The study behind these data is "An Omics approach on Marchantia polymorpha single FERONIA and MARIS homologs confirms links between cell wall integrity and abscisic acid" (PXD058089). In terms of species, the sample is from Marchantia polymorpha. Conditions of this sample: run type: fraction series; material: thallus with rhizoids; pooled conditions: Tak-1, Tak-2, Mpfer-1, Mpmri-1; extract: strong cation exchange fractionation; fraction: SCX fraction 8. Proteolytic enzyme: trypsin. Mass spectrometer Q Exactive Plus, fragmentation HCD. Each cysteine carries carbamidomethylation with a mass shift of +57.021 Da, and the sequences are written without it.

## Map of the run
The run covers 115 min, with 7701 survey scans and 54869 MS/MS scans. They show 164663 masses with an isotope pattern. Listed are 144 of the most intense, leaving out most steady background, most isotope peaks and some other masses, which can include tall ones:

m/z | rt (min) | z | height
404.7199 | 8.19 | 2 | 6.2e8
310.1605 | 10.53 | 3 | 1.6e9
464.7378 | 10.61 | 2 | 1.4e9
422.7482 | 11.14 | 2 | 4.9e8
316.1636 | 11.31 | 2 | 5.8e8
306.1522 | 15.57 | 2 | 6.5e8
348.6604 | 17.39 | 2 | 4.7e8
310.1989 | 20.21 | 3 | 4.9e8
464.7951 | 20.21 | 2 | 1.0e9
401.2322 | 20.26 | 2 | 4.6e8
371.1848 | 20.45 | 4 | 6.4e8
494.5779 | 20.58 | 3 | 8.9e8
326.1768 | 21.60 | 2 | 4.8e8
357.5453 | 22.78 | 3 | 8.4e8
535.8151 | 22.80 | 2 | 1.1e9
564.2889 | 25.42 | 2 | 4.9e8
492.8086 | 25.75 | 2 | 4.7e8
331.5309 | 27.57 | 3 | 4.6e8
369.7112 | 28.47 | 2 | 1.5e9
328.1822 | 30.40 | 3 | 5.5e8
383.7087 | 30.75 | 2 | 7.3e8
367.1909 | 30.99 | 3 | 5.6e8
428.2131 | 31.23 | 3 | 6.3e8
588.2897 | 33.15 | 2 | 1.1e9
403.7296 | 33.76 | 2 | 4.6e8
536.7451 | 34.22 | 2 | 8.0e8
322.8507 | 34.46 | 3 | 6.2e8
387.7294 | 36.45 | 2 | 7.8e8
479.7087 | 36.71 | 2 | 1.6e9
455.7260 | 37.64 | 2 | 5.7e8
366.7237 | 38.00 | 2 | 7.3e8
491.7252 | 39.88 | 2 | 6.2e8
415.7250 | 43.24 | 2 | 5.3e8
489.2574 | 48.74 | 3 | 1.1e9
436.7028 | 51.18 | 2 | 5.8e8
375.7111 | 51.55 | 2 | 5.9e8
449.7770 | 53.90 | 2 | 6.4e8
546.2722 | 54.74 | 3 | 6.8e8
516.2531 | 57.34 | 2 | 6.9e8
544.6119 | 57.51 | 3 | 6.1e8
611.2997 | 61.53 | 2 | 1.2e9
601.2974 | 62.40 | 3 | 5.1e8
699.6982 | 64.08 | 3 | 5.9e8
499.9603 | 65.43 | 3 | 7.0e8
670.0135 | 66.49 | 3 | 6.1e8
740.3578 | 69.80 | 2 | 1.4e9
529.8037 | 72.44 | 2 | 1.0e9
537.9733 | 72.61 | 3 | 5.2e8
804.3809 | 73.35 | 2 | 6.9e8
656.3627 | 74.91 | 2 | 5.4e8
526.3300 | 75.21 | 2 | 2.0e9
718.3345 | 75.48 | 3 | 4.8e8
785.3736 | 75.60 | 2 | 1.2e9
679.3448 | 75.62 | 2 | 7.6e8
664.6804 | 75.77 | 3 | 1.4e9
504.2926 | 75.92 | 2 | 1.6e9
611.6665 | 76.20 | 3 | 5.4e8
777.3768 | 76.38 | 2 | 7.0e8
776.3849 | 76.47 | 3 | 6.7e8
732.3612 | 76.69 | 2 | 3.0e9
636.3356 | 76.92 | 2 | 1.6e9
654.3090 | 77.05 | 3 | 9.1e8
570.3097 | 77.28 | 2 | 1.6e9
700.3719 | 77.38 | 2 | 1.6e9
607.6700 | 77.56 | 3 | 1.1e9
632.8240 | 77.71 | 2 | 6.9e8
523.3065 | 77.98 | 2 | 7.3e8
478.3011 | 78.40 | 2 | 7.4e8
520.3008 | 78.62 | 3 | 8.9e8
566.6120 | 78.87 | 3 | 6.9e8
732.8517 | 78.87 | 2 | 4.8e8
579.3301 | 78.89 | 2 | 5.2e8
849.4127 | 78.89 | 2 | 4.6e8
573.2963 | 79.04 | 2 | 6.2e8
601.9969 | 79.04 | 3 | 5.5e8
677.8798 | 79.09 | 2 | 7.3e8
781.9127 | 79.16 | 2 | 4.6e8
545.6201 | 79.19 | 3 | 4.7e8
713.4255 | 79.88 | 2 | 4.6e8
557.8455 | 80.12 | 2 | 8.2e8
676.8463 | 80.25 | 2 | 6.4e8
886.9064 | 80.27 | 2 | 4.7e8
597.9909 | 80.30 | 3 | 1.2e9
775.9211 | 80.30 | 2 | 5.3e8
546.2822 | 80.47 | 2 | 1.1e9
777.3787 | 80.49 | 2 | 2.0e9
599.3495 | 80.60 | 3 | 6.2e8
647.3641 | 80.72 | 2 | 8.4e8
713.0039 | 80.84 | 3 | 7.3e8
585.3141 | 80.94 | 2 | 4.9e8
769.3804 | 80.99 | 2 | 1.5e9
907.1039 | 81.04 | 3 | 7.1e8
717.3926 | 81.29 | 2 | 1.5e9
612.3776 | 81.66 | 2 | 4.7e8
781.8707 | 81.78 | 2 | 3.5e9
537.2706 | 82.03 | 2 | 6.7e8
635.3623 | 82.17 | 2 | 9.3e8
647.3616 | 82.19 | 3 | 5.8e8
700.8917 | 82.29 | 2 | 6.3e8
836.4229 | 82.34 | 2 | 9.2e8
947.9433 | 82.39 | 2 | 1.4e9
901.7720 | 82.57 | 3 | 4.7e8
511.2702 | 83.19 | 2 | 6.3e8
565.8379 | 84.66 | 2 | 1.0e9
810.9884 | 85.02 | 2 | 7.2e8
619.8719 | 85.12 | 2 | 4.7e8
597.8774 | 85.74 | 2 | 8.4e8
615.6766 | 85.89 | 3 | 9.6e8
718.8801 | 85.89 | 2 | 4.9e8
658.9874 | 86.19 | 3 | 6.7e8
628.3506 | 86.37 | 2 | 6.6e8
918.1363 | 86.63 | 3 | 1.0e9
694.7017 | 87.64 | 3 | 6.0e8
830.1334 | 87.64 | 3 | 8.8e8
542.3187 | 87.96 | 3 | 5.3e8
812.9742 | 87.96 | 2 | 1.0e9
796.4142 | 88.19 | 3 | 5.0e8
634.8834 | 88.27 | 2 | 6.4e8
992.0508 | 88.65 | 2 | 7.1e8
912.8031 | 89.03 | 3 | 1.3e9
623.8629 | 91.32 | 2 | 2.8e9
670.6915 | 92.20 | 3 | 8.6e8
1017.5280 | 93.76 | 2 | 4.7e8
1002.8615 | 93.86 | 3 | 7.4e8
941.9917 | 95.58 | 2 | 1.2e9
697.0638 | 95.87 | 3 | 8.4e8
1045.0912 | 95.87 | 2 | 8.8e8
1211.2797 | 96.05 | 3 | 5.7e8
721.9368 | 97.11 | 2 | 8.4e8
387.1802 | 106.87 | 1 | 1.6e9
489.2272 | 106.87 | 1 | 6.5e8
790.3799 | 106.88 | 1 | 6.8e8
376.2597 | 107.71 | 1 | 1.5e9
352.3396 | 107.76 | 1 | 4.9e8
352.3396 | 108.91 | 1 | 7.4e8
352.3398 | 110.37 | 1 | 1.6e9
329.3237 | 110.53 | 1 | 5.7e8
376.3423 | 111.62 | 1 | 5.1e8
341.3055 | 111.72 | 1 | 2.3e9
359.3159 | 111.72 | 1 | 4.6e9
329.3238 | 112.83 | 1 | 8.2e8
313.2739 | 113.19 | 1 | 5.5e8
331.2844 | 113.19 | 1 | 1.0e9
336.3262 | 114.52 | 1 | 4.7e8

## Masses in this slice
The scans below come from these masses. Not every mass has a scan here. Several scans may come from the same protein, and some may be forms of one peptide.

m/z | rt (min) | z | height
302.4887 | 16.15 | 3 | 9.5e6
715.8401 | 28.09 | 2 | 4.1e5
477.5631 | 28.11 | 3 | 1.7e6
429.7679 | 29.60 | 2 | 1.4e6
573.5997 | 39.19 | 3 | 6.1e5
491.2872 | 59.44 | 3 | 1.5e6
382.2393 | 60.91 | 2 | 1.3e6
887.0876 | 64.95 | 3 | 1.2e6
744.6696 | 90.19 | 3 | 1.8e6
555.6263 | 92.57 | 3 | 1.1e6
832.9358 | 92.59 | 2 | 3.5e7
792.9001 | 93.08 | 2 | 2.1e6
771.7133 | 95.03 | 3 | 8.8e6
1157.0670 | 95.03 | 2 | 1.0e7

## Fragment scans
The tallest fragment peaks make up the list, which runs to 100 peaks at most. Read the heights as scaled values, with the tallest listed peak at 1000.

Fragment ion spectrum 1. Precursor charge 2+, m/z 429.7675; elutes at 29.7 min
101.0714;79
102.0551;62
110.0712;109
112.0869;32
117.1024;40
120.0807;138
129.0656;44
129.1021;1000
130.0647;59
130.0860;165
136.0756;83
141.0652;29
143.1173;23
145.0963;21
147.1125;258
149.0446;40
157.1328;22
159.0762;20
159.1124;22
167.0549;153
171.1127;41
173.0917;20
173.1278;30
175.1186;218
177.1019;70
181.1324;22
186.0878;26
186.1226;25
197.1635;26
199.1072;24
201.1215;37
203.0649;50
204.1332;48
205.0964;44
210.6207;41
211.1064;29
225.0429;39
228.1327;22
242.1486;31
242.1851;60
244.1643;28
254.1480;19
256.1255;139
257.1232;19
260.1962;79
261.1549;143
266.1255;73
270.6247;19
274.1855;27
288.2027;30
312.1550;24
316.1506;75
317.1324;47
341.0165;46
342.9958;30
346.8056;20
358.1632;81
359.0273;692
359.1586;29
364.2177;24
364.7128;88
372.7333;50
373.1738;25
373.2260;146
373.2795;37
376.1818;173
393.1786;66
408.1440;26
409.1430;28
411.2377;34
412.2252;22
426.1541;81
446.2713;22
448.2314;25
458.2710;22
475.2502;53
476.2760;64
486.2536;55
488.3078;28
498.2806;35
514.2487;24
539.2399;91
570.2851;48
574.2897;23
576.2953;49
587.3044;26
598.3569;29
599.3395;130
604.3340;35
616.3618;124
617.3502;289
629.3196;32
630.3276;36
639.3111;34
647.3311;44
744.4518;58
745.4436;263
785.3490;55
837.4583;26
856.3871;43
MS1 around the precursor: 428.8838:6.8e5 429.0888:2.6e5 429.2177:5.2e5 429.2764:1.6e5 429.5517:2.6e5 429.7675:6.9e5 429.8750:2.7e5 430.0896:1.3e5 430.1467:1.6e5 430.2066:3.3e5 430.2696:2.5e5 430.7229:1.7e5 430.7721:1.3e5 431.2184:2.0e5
Ion assignments:
- y1 +K, 147.11
- y2 +I, 260.20
- y3 +I, 373.28
- y4 +D, 488.31
- y5 +E, 617.35
- y6 +K, 745.44
- y6^2, 373.23
- b2 +IK, 242.19
- b4 +ED, 486.25
- b5 +I, 599.34
- y1-H2O, 129.10
- y1-NH3, 130.09
- y6-H2O^2, 364.22
- y6-NH3^2, 364.71
- internal KED, 373.17
- imm E, 102.06
Best candidate: IKEDIIK, probability 0.99

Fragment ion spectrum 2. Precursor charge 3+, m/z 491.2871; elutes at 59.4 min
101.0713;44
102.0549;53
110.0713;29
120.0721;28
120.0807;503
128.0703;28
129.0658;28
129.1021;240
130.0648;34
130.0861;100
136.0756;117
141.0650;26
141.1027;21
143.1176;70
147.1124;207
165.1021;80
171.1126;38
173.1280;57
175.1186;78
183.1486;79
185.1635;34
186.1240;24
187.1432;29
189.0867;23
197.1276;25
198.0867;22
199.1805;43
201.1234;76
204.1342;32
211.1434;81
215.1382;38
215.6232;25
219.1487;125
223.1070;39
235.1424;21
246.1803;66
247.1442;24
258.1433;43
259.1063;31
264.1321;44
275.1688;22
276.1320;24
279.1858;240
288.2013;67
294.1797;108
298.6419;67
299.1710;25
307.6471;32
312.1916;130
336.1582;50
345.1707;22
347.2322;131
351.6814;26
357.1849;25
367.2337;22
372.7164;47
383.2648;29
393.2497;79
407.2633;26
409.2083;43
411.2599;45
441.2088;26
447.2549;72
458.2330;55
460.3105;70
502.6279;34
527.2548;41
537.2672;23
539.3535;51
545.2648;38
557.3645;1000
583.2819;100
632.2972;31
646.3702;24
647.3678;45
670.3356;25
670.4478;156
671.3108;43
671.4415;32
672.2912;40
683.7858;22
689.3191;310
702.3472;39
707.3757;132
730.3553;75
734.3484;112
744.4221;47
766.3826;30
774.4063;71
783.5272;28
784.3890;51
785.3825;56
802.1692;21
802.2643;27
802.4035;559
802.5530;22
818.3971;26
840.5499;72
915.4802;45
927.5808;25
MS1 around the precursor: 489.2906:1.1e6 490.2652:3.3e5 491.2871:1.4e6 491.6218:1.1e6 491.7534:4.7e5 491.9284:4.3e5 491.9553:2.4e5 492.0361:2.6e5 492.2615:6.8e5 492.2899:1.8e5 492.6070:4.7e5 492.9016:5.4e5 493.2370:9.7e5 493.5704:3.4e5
Ion assignments:
- y1 +K, 147.11
- y2 +V, 246.18
- y3 +T, 347.23
- y4 +L, 460.31
- y5 +P, 557.36
- y5^2, 279.19
- y6 +I, 670.45
- y7 +L, 783.53
- y8 +G, 840.55
- y9 +S, 927.58
- b2 +KG, 186.12
- b5 +GSQ, 458.23
- b6 +S, 545.26
- b7 +S, 632.30
- b8 +G, 689.32
- b9 +L, 802.40
- b10 +I, 915.48
- y1-H2O, 129.10
- y1-NH3, 130.09
- y5-H2O, 539.35
- y7-H2O^2, 383.26
- b5-NH3, 441.21
- b6-H2O, 527.25
- b6-H2O^2, 264.13
- b7-H2O^2, 307.65
- b8-H2O, 671.31
- b8-NH3, 672.29
- b8-H2O^2, 336.16
- b9-H2O, 784.39
- b9-NH3, 785.38
- a9, 774.41
- internal GL-CO, 143.12
- internal GL, 171.11
- internal TV-CO, 173.13
- internal IP-CO, 183.15
- internal LT-CO, 187.14
- internal LT-H2O, 197.13
- internal TV, 201.12
- internal IP, 211.14
- internal LT, 215.14
- internal SGL, 258.14
- internal PLT-H2O, 294.18
- internal PLT, 312.19
- internal PLTV, 411.26
- imm Q, 101.07
Best candidate: KGGSQSSGLIPLTVK, probability 0.99
Likely interfering peptide: AERPEFPSLTAAGK [z=3] - y2 204.13, y3 275.17, b3 357.18, y5 447.25, b5 583.28, y7 647.37, y8 744.42

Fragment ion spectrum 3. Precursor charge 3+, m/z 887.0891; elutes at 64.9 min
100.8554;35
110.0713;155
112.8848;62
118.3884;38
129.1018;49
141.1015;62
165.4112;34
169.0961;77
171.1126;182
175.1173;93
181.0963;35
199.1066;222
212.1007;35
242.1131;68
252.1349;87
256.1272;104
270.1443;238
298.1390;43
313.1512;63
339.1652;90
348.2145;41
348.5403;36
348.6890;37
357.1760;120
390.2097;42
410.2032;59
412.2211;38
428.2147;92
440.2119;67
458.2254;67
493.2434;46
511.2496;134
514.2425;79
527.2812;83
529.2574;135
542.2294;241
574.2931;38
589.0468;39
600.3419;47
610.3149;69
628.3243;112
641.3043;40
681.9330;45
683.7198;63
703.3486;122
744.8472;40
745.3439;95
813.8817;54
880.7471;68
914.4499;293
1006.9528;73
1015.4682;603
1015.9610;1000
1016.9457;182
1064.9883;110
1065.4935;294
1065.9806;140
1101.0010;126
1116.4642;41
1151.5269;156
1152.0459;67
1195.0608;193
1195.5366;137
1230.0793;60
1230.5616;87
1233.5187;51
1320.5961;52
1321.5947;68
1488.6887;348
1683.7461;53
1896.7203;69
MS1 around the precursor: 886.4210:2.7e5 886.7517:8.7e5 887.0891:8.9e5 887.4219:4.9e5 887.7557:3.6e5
Ion assignments:
- y1 +R, 175.12
- y6, 703.35
- y8 +PN, 914.45
- y12, 1320.60
- y14 +PA, 1488.69
- y14^2, 744.85
- y19^2, 1015.47
- y20^2 +V, 1064.99
- y24^2, 1230.08
- b2 +TP, 199.11
- b3 +A, 270.14
- b4 +S, 357.18
- b5 +T, 458.23
- b6 +A, 529.26
- b7 +V, 628.32
- y19-NH3^2, 1006.95
- b2-H2O, 181.10
- b3-H2O, 252.13
- b4-H2O, 339.17
- b5-H2O, 440.21
- b6-H2O, 511.25
- b7-H2O, 610.31
- b12-H2O, 1151.53
- a2, 171.11
- precursor-NH3^3, 880.75
- internal PA-CO, 141.10
- internal PA, 169.10
- internal PN, 212.10
- internal PAS, 256.13
- internal TPN, 313.15
- internal TPNP, 410.20
- internal PASTA, 428.21
- internal PASTAV, 527.28
- internal PYSGH, 542.23
- imm H, 110.07
- y14^2 iso1, 745.34
- y19^2 iso1, 1015.96
- y20^2 iso1, 1065.49
- y12 iso1, 1321.59
Best candidate: TPASTAVPYSGHPASSMTPNPSVNMR as its M+2 isotope, probability 0.90

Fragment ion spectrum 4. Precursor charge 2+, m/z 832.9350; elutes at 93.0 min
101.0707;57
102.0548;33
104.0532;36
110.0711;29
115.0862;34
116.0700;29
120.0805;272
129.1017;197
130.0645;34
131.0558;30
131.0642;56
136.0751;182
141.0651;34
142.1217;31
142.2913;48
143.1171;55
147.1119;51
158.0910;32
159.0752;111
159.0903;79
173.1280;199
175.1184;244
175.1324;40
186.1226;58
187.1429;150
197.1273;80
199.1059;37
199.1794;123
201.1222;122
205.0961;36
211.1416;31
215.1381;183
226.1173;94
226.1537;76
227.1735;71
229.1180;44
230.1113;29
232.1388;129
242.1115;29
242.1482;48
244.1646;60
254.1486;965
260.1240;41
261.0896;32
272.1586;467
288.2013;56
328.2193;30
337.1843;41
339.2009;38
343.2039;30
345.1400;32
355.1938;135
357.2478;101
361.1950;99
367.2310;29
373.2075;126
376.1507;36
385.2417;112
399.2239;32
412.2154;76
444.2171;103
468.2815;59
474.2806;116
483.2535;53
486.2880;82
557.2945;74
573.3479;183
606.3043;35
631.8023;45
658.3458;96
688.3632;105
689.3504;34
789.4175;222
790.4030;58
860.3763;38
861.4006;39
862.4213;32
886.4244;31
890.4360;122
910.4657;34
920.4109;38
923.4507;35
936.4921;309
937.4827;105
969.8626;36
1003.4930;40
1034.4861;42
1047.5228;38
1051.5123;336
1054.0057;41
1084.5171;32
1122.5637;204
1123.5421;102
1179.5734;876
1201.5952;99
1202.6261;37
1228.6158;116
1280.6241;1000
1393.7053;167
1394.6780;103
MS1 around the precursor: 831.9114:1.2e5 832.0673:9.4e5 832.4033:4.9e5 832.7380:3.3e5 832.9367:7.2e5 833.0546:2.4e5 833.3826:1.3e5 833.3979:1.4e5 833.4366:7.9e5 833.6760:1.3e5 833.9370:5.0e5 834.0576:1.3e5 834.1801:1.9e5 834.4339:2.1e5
Ion assignments:
- y1 +R, 175.12
- y2 +W, 361.20
- y3 +L, 474.28
- y4 +V, 573.35
- y5 +D, 688.36
- y6 +T, 789.42
- y7 +F, 936.49
- y8 +D, 1051.51
- y9 +A, 1122.56
- y10 +G, 1179.57
- y11 +T, 1280.62
- y12 +I, 1393.71
- b2 +GT, 159.08
- b3 +I, 272.16
- b4 +I, 385.24
- b5 +T, 486.29
- y1-NH3, 158.09
- y8-NH3, 1034.49
- y11-H2O^2, 631.80
- b2-H2O, 141.07
- b3-H2O, 254.15
- b4-H2O, 367.23
- b5-H2O, 468.28
- a3, 244.16
- a4, 357.25
- internal TI-CO, 187.14
- internal TI-H2O, 197.13
- internal II-CO, 199.18
- internal TI, 215.14
- internal II, 227.17
- internal TGA, 230.11
- internal TII, 328.22
- internal TGAD, 345.14
- imm F, 120.08
- imm W, 159.09
Best candidate: GTIITGADFTDVLWR, probability 0.99

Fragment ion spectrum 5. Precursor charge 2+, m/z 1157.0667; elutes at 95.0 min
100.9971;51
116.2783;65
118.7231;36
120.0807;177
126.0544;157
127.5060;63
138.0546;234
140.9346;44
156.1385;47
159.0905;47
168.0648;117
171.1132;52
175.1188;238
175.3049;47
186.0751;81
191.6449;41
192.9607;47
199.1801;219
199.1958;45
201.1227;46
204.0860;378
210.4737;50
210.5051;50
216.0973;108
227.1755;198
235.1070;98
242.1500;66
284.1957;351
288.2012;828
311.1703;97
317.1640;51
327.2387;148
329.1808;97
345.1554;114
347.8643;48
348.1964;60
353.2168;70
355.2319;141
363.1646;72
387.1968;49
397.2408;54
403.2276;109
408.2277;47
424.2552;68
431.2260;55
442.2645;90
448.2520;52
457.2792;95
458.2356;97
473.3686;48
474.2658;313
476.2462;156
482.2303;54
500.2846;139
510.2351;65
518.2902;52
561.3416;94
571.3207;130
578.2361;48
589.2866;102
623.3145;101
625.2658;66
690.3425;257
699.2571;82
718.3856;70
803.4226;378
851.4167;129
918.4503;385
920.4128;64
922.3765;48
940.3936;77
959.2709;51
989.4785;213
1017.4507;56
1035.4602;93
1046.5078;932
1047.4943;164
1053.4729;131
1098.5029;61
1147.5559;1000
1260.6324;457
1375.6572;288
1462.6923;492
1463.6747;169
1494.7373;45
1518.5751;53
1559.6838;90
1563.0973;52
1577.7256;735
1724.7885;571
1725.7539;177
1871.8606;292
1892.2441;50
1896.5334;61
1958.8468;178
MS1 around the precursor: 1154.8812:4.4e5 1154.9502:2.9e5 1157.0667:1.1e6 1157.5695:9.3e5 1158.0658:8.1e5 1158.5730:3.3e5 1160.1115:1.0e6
Ion assignments:
- y1 +R, 175.12
- y2 +L, 288.20
- y3 +D, 403.23
- y4 +A, 474.27
- y5 +D, 589.29
- y6 +T, 690.34
- y7 +L, 803.42
- y8 +D, 918.45
- y9 +A, 989.48
- y10 +G, 1046.51
- y11 +T, 1147.56
- y12 +L, 1260.63
- y13 +D, 1375.66
- y14 +S, 1462.69
- y15 +D, 1577.73
- y16 +F, 1724.79
- y17 +F, 1871.86
- b2 +LL, 227.18
- b3 +G, 284.20
- b4 +A, 355.23
- b5 +S, 442.26
- b8 +FFD, 851.42
- b10 +SD, 1053.47
- b5-H2O, 424.26
- b6-H2O, 571.32
- b7-H2O, 718.39
- a2, 199.18
- a4, 327.24
- internal LG, 171.11
- internal GAS, 216.10
- internal SF, 235.11
- internal LGA, 242.15
- internal LGAS, 329.18
- internal GASF, 363.16
- imm F, 120.08
Best candidate: LLGASFFDSDLTGADLTDADLR, probability 0.99

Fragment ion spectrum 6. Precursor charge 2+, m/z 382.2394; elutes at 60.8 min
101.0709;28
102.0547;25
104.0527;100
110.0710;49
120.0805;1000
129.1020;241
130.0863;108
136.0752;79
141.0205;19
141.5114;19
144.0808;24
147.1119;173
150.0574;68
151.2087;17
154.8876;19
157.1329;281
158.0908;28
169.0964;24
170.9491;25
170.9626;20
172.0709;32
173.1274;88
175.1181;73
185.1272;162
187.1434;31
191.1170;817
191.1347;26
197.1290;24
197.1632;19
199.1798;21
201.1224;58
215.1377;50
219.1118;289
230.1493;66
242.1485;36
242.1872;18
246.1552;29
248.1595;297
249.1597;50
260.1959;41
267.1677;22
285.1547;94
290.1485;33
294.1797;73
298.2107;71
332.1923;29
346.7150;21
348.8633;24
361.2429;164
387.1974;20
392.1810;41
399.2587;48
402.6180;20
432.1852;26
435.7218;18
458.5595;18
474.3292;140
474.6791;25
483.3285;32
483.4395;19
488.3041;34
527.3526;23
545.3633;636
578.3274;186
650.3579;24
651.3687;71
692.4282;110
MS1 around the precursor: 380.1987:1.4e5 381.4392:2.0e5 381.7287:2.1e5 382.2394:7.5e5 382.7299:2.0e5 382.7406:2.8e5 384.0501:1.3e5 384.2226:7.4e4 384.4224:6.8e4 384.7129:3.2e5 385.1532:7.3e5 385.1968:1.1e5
Ion assignments:
- y1 +K, 147.11
- y2 +T, 248.16
- y3 +L, 361.24
- y4 +L, 474.33
- y5 +A, 545.36
- y6 +F, 692.43
- y6^2, 346.72
- b2 +AF, 219.11
- b3 +A, 290.15
- y1-H2O, 129.10
- y1-NH3, 130.09
- y2-H2O, 230.15
- y5-H2O, 527.35
- a2, 191.12
- internal AL-CO, 157.13
- internal AL, 185.13
- internal LT-CO, 187.14
- internal LT-H2O, 197.13
- internal LT, 215.14
- internal ALL, 298.21
- internal ALLT, 399.26
- imm F, 120.08
Best candidate: AFALLTK, probability 0.99

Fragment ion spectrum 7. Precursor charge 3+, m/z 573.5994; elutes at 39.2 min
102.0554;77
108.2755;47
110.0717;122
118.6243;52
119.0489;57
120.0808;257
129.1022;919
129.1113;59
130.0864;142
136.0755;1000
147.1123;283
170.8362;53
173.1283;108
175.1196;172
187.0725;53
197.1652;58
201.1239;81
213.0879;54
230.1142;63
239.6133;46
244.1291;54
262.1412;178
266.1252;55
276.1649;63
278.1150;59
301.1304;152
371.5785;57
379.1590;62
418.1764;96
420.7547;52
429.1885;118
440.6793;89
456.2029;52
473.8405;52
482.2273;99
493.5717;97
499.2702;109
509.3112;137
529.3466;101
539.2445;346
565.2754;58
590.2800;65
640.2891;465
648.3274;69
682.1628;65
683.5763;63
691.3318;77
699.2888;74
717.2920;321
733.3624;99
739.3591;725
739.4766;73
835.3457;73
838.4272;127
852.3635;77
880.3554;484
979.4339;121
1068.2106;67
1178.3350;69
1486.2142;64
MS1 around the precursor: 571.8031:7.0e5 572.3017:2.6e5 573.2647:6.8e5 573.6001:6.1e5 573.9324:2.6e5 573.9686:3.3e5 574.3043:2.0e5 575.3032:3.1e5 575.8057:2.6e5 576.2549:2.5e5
Ion assignments:
- y1 +K, 147.11
- y2 +D, 262.14
- y4 +GY, 482.23
- y5 +G, 539.24
- y6 +T, 640.29
- y7 +V, 739.36
- y8 +V, 838.43
- b2 +YH, 301.13
- b3 +Q, 429.19
- b6 +SSN, 717.29
- b7 +Y, 880.36
- b7^2, 440.68
- b8 +V, 979.43
- b10^2 +VT, 590.28
- y1-H2O, 129.10
- y1-NH3, 130.09
- y2-H2O, 244.13
- b6-H2O, 699.29
- a7, 852.36
- internal VT-CO, 173.13
- internal VT, 201.12
- internal HQ, 266.13
- internal NY, 278.12
- internal TGGY, 379.16
- imm H, 110.07
- imm Y, 136.08
Best candidate: YHQSSNYVVTGGYDK as its M+1 isotope, probability 0.99

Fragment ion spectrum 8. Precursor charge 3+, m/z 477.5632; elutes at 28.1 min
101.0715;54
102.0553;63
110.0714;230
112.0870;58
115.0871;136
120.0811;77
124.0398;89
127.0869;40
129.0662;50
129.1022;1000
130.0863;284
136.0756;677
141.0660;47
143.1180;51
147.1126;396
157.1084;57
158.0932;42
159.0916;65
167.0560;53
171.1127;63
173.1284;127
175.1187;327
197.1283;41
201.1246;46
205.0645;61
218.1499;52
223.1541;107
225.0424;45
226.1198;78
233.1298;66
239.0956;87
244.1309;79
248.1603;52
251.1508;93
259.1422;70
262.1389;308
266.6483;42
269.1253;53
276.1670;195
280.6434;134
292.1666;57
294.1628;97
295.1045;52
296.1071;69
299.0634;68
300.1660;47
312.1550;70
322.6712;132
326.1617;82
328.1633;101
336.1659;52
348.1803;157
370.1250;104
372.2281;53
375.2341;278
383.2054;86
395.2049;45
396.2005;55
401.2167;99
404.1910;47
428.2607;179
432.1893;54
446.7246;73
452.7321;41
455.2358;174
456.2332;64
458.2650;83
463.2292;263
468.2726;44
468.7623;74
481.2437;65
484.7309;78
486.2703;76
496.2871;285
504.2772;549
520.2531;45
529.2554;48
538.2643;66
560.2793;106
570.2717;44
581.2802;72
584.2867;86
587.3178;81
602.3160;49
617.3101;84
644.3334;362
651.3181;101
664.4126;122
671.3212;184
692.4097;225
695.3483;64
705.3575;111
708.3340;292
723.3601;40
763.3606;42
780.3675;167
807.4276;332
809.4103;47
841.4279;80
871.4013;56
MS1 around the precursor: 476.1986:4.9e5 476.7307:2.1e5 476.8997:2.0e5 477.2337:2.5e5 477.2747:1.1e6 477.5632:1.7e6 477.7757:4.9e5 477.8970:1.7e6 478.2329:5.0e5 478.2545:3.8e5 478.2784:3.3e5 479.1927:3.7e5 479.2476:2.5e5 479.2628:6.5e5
Ion assignments:
- y1 +R, 175.12
- y2 +T, 276.17
- y3 +V, 375.23
- y4 +E, 504.28
- y5 +M[Oxidation], 651.32
- y5^2, 326.16
- y6 +G, 708.33
- y7 +Y, 871.40
- y8^2 +P, 484.73
- y11^2 +GGG, 570.27
- b2 +YK, 292.17
- b5 +GGG, 463.23
- b6 +P, 560.28
- b6^2, 280.64
- b7 +Y, 723.36
- b8 +G, 780.37
- y1-H2O, 157.11
- y1-NH3, 158.09
- y2-NH3, 259.14
- y4-H2O, 486.27
- y4-NH3^2, 244.13
- y5-CH4SO, 587.32
- y5-CH4SO^2, 294.16
- y6-CH4SO, 644.33
- y8-CH4SO^2, 452.73
- y11-CH4SO^2, 538.26
- a7, 695.35
- precursor-CH4SO^3, 456.23
- internal GGGP, 269.13
- internal KGGG, 300.17
- imm E, 102.06
- imm R-NH3, 112.09
- imm Y, 136.08
Best candidate: YKGGGPYGM[Oxidation]EVTR, probability 0.98

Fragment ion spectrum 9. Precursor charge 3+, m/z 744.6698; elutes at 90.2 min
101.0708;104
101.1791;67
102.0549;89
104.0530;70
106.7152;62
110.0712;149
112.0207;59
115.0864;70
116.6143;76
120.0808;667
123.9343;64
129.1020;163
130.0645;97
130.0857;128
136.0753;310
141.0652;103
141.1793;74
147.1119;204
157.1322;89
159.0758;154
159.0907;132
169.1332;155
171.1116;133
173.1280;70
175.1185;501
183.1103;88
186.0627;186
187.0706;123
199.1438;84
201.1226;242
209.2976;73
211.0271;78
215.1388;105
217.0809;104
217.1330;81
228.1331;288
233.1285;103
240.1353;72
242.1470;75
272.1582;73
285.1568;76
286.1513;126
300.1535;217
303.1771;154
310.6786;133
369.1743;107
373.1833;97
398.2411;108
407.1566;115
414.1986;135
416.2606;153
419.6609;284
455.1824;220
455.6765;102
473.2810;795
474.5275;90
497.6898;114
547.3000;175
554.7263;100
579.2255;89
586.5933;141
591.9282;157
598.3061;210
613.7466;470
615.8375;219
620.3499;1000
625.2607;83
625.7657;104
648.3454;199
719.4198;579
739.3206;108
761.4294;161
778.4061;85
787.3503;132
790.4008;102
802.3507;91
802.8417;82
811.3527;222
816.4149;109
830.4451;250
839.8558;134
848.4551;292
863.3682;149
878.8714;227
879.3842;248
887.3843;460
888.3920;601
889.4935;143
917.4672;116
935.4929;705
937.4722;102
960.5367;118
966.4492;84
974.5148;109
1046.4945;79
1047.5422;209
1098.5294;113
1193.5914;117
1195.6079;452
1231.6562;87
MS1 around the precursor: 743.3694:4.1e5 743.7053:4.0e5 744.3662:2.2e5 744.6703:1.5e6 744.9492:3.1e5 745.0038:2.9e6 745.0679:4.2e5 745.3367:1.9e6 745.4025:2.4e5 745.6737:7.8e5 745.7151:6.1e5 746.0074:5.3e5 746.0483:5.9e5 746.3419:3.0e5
Ion assignments: no ion series assigned
Best candidate: unidentified

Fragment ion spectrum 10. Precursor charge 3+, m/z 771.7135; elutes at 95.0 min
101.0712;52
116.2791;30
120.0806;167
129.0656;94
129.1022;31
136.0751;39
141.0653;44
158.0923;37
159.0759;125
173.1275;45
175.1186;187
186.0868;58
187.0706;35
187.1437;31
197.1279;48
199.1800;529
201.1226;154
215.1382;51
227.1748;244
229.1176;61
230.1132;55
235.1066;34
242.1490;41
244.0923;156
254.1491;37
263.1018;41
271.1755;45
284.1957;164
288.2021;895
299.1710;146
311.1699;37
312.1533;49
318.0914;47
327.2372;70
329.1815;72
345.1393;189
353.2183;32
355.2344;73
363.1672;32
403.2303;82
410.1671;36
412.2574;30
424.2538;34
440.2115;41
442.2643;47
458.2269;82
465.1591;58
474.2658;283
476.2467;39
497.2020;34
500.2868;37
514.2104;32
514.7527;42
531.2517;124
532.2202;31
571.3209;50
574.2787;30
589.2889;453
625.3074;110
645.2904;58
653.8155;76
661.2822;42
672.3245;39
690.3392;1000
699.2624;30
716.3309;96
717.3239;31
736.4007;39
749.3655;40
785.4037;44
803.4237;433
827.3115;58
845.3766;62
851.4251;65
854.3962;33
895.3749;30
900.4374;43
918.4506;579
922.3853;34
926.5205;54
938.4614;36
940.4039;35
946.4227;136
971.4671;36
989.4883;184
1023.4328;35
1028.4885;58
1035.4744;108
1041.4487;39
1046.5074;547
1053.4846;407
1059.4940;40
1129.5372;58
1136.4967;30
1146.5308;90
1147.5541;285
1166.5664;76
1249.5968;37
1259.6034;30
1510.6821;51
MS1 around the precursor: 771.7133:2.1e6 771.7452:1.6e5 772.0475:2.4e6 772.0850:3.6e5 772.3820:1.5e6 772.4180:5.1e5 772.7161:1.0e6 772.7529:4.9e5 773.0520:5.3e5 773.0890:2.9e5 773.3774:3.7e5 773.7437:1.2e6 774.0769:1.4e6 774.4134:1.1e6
Same neutral mass as scan 5, at another charge and at about the same time. Recurring here: scan 5's y4, y5, y6, y7, y8, y9, y10 and y11.
Ion assignments:
- y1 +R, 175.12
- y2 +L, 288.20
- y3 +D, 403.23
- y4 +A, 474.27
- y5 +D, 589.29
- y6 +T, 690.34
- y7 +L, 803.42
- y8 +D, 918.45
- y9 +A, 989.49
- y10 +G, 1046.51
- y11 +T, 1147.55
- y11^2, 574.28
- b2 +LL, 227.17
- b3 +G, 284.20
- b4 +A, 355.23
- b5 +S, 442.26
- b7 +FF, 736.40
- b8 +D, 851.43
- b9 +S, 938.46
- b10 +D, 1053.48
- b11 +L, 1166.57
- y1-NH3, 158.09
- y2-NH3, 271.18
- y6-H2O, 672.32
- y8-H2O, 900.44
- y9-H2O, 971.47
- y10-H2O, 1028.49
- y10-H2O^2, 514.75
- y11-H2O, 1129.54
- b5-H2O, 424.25
- b6-H2O, 571.32
- b10-H2O, 1035.47
- b12-H2O, 1249.60
- a2, 199.18
- a4, 327.24
- internal GA-CO, 101.07
- internal GA, 129.07
- internal AS-H2O, 141.07
- internal AS, 159.08
- internal AD, 187.07
- internal LT-CO, 187.14
- internal LT-H2O, 197.13
- internal DL-CO, 201.12
- internal LT, 215.14
- internal DL, 229.12
- internal TGA, 230.11
- internal SF, 235.11
- internal LGA, 242.15
- internal GAD, 244.09
- internal FD, 263.10
- internal DSD, 318.09
- internal LGAS, 329.18
- internal TGAD, 345.14
- internal GASF, 363.17
- internal FFD, 410.17
- internal FDSD, 465.16
- internal SFFD, 497.20
- imm F, 120.08
Best candidate: LLGASFFDSDLTGADLTDADLR, probability 0.99

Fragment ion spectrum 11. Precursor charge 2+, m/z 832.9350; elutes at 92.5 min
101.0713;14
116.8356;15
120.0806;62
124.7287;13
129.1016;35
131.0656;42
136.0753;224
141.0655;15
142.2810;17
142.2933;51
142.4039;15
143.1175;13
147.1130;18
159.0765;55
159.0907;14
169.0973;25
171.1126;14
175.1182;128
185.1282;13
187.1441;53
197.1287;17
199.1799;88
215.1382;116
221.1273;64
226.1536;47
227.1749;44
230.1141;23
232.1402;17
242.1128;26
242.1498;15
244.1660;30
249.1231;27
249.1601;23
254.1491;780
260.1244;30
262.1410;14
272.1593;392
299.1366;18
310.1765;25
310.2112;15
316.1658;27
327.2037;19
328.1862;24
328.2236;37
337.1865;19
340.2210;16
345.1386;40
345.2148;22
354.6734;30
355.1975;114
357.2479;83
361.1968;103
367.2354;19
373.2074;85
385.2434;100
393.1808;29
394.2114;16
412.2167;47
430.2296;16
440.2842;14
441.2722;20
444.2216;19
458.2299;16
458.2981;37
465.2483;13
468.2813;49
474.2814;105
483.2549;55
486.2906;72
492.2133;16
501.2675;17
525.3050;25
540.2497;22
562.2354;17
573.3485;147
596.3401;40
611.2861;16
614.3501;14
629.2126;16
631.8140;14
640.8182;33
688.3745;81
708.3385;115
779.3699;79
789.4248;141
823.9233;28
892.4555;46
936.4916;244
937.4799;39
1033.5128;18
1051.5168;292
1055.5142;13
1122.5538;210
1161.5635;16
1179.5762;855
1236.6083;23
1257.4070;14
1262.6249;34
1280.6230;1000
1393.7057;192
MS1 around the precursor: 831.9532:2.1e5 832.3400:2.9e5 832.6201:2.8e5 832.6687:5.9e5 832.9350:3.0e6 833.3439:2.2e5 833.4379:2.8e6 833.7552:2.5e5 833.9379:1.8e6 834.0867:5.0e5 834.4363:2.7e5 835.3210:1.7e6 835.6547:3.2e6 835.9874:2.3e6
Same precursor as scan 4. Recurring here: scan 4's y5, y6, y7, y8, y9, y10, y11 and y12.
Ion assignments:
- y1 +R, 175.12
- y2 +W, 361.20
- y3 +L, 474.28
- y4 +V, 573.35
- y5 +D, 688.37
- y6 +T, 789.42
- y7 +F, 936.49
- y8 +D, 1051.52
- y9 +A, 1122.55
- y10 +G, 1179.58
- y11 +T, 1280.62
- y11^2, 640.82
- y12 +I, 1393.71
- b2 +GT, 159.08
- b3 +I, 272.16
- b4 +I, 385.24
- b5 +T, 486.29
- b7 +GA, 614.35
- y8-H2O, 1033.51
- y10-H2O, 1161.56
- y11-H2O^2, 631.81
- b2-H2O, 141.07
- b3-H2O, 254.15
- b4-H2O, 367.24
- b5-H2O, 468.28
- b6-H2O, 525.31
- b7-H2O, 596.34
- a3, 244.17
- a4, 357.25
- a5, 458.30
- precursor-H2O^2, 823.92
- internal TI-CO, 187.14
- internal TI-H2O, 197.13
- internal II-CO, 199.18
- internal TI, 215.14
- internal FT-CO, 221.13
- internal II, 227.17
- internal TGA, 230.11
- internal FT, 249.12
- internal TII-H2O, 310.21
- internal DVL, 328.19
- internal TII, 328.22
- internal TGAD, 345.14
- imm F, 120.08
- imm W, 159.09
Best candidate: GTIITGADFTDVLWR, probability 0.99

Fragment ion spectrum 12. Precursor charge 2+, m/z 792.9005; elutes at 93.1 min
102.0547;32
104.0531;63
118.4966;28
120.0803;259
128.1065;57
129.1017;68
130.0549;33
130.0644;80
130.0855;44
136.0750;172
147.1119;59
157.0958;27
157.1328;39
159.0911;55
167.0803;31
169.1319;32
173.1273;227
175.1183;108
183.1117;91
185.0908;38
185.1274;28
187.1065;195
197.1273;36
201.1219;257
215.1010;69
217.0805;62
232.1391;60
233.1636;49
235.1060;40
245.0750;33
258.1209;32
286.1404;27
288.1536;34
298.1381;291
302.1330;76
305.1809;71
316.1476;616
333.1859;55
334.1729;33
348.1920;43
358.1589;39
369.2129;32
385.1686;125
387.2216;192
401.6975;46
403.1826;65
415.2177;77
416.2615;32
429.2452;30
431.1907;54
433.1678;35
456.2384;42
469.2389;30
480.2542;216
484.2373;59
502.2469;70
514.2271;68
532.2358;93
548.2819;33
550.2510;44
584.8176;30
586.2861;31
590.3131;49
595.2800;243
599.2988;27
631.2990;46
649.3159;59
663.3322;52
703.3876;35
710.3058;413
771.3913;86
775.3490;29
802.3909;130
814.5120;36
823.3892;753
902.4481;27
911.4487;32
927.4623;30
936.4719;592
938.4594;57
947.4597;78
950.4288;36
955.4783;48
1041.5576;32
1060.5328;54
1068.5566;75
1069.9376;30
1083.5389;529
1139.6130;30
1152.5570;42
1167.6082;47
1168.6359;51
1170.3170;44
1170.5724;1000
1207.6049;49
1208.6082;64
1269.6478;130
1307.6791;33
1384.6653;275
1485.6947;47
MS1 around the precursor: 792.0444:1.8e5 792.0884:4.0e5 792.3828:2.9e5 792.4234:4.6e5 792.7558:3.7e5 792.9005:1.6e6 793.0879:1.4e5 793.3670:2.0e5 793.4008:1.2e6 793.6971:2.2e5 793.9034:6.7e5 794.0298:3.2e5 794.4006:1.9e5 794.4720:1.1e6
Ion assignments:
- y1 +R, 175.12
- y2 +G, 232.14
- y3 +T, 333.19
- y4 +F, 480.25
- y5 +D, 595.28
- y6 +D, 710.31
- y7 +L, 823.39
- y8 +I, 936.47
- y9 +F, 1083.54
- y10 +S, 1170.57
- y11 +V, 1269.65
- y12 +D, 1384.67
- b2 +VT, 201.12
- b3 +D, 316.15
- b4 +V, 415.22
- b5 +S, 502.25
- b6 +F, 649.32
- y10-H2O, 1152.56
- b2-H2O, 183.11
- b3-H2O, 298.14
- b5-H2O, 484.24
- b6-H2O, 631.30
- a2, 173.13
- a3, 288.15
- a4, 387.22
- internal VS, 187.11
- internal DV, 215.10
- internal TD, 217.08
- internal SF, 235.11
- internal DVS, 302.13
- internal VSF, 334.17
- internal SFI, 348.19
- internal TDVS, 403.18
- imm F, 120.08
Best candidate: VTDVSFILDDFTGR, probability 0.99

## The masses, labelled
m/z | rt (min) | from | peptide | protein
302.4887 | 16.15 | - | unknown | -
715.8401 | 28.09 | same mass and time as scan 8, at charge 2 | YKGGGPYGM[Oxidation]EVTR | Uncharacterized protein (A0A176VJY3)
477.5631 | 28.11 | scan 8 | YKGGGPYGM[Oxidation]EVTR | Uncharacterized protein (A0A176VJY3)
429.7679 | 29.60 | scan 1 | IKEDIIK | WD40 repeat-containing protein SMU1 (A0A176W4M5)
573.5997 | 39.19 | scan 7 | YHQSSNYVVTGGYDK as its M+1 isotope | WD40 repeat-containing protein SMU1 (A0A176W4M5)
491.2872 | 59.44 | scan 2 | KGGSQSSGLIPLTVK | Replication protein A C-terminal domain-containing protein (A0A176WA62)
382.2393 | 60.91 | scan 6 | AFALLTK | WD40 repeat-containing protein SMU1 (A0A176W4M5)
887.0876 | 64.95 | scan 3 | TPASTAVPYSGHPASSMTPNPSVNMR as its M+2 isotope | Replication protein A C-terminal domain-containing protein (A0A176WA62)
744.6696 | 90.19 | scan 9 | unknown | -
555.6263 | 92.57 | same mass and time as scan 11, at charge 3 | GTIITGADFTDVLWR | Uncharacterized protein (A0A176VJY3)
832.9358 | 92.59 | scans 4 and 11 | GTIITGADFTDVLWR | Uncharacterized protein (A0A176VJY3)
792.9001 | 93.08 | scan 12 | VTDVSFILDDFTGR | Replication protein A C-terminal domain-containing protein (A0A176WA62)
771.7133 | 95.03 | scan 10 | LLGASFFDSDLTGADLTDADLR | Uncharacterized protein (A0A176VJY3)
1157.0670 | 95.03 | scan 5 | LLGASFFDSDLTGADLTDADLR | Uncharacterized protein (A0A176VJY3)

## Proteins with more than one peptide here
- Scans 1, 6 and 7: 3 peptides of WD40 repeat-containing protein SMU1 (AXG93_1062s1000, A0A176W4M5). These scans cover residues 220-226, 313-319 and 543-557 of its 752 residues.
- Scans 2, 3 and 12: 3 peptides of Replication protein A C-terminal domain-containing protein (AXG93_1028s1140, A0A176WA62). These scans cover residues 39-53, 90-103 and 185-210 of its 357 residues.
- Scans 4, 5, 8, 10 and 11: 3 peptides of Uncharacterized protein (AXG93_517s1360, A0A176VJY3). These scans cover residues 103-115, 149-170 and 202-216 of its 246 residues.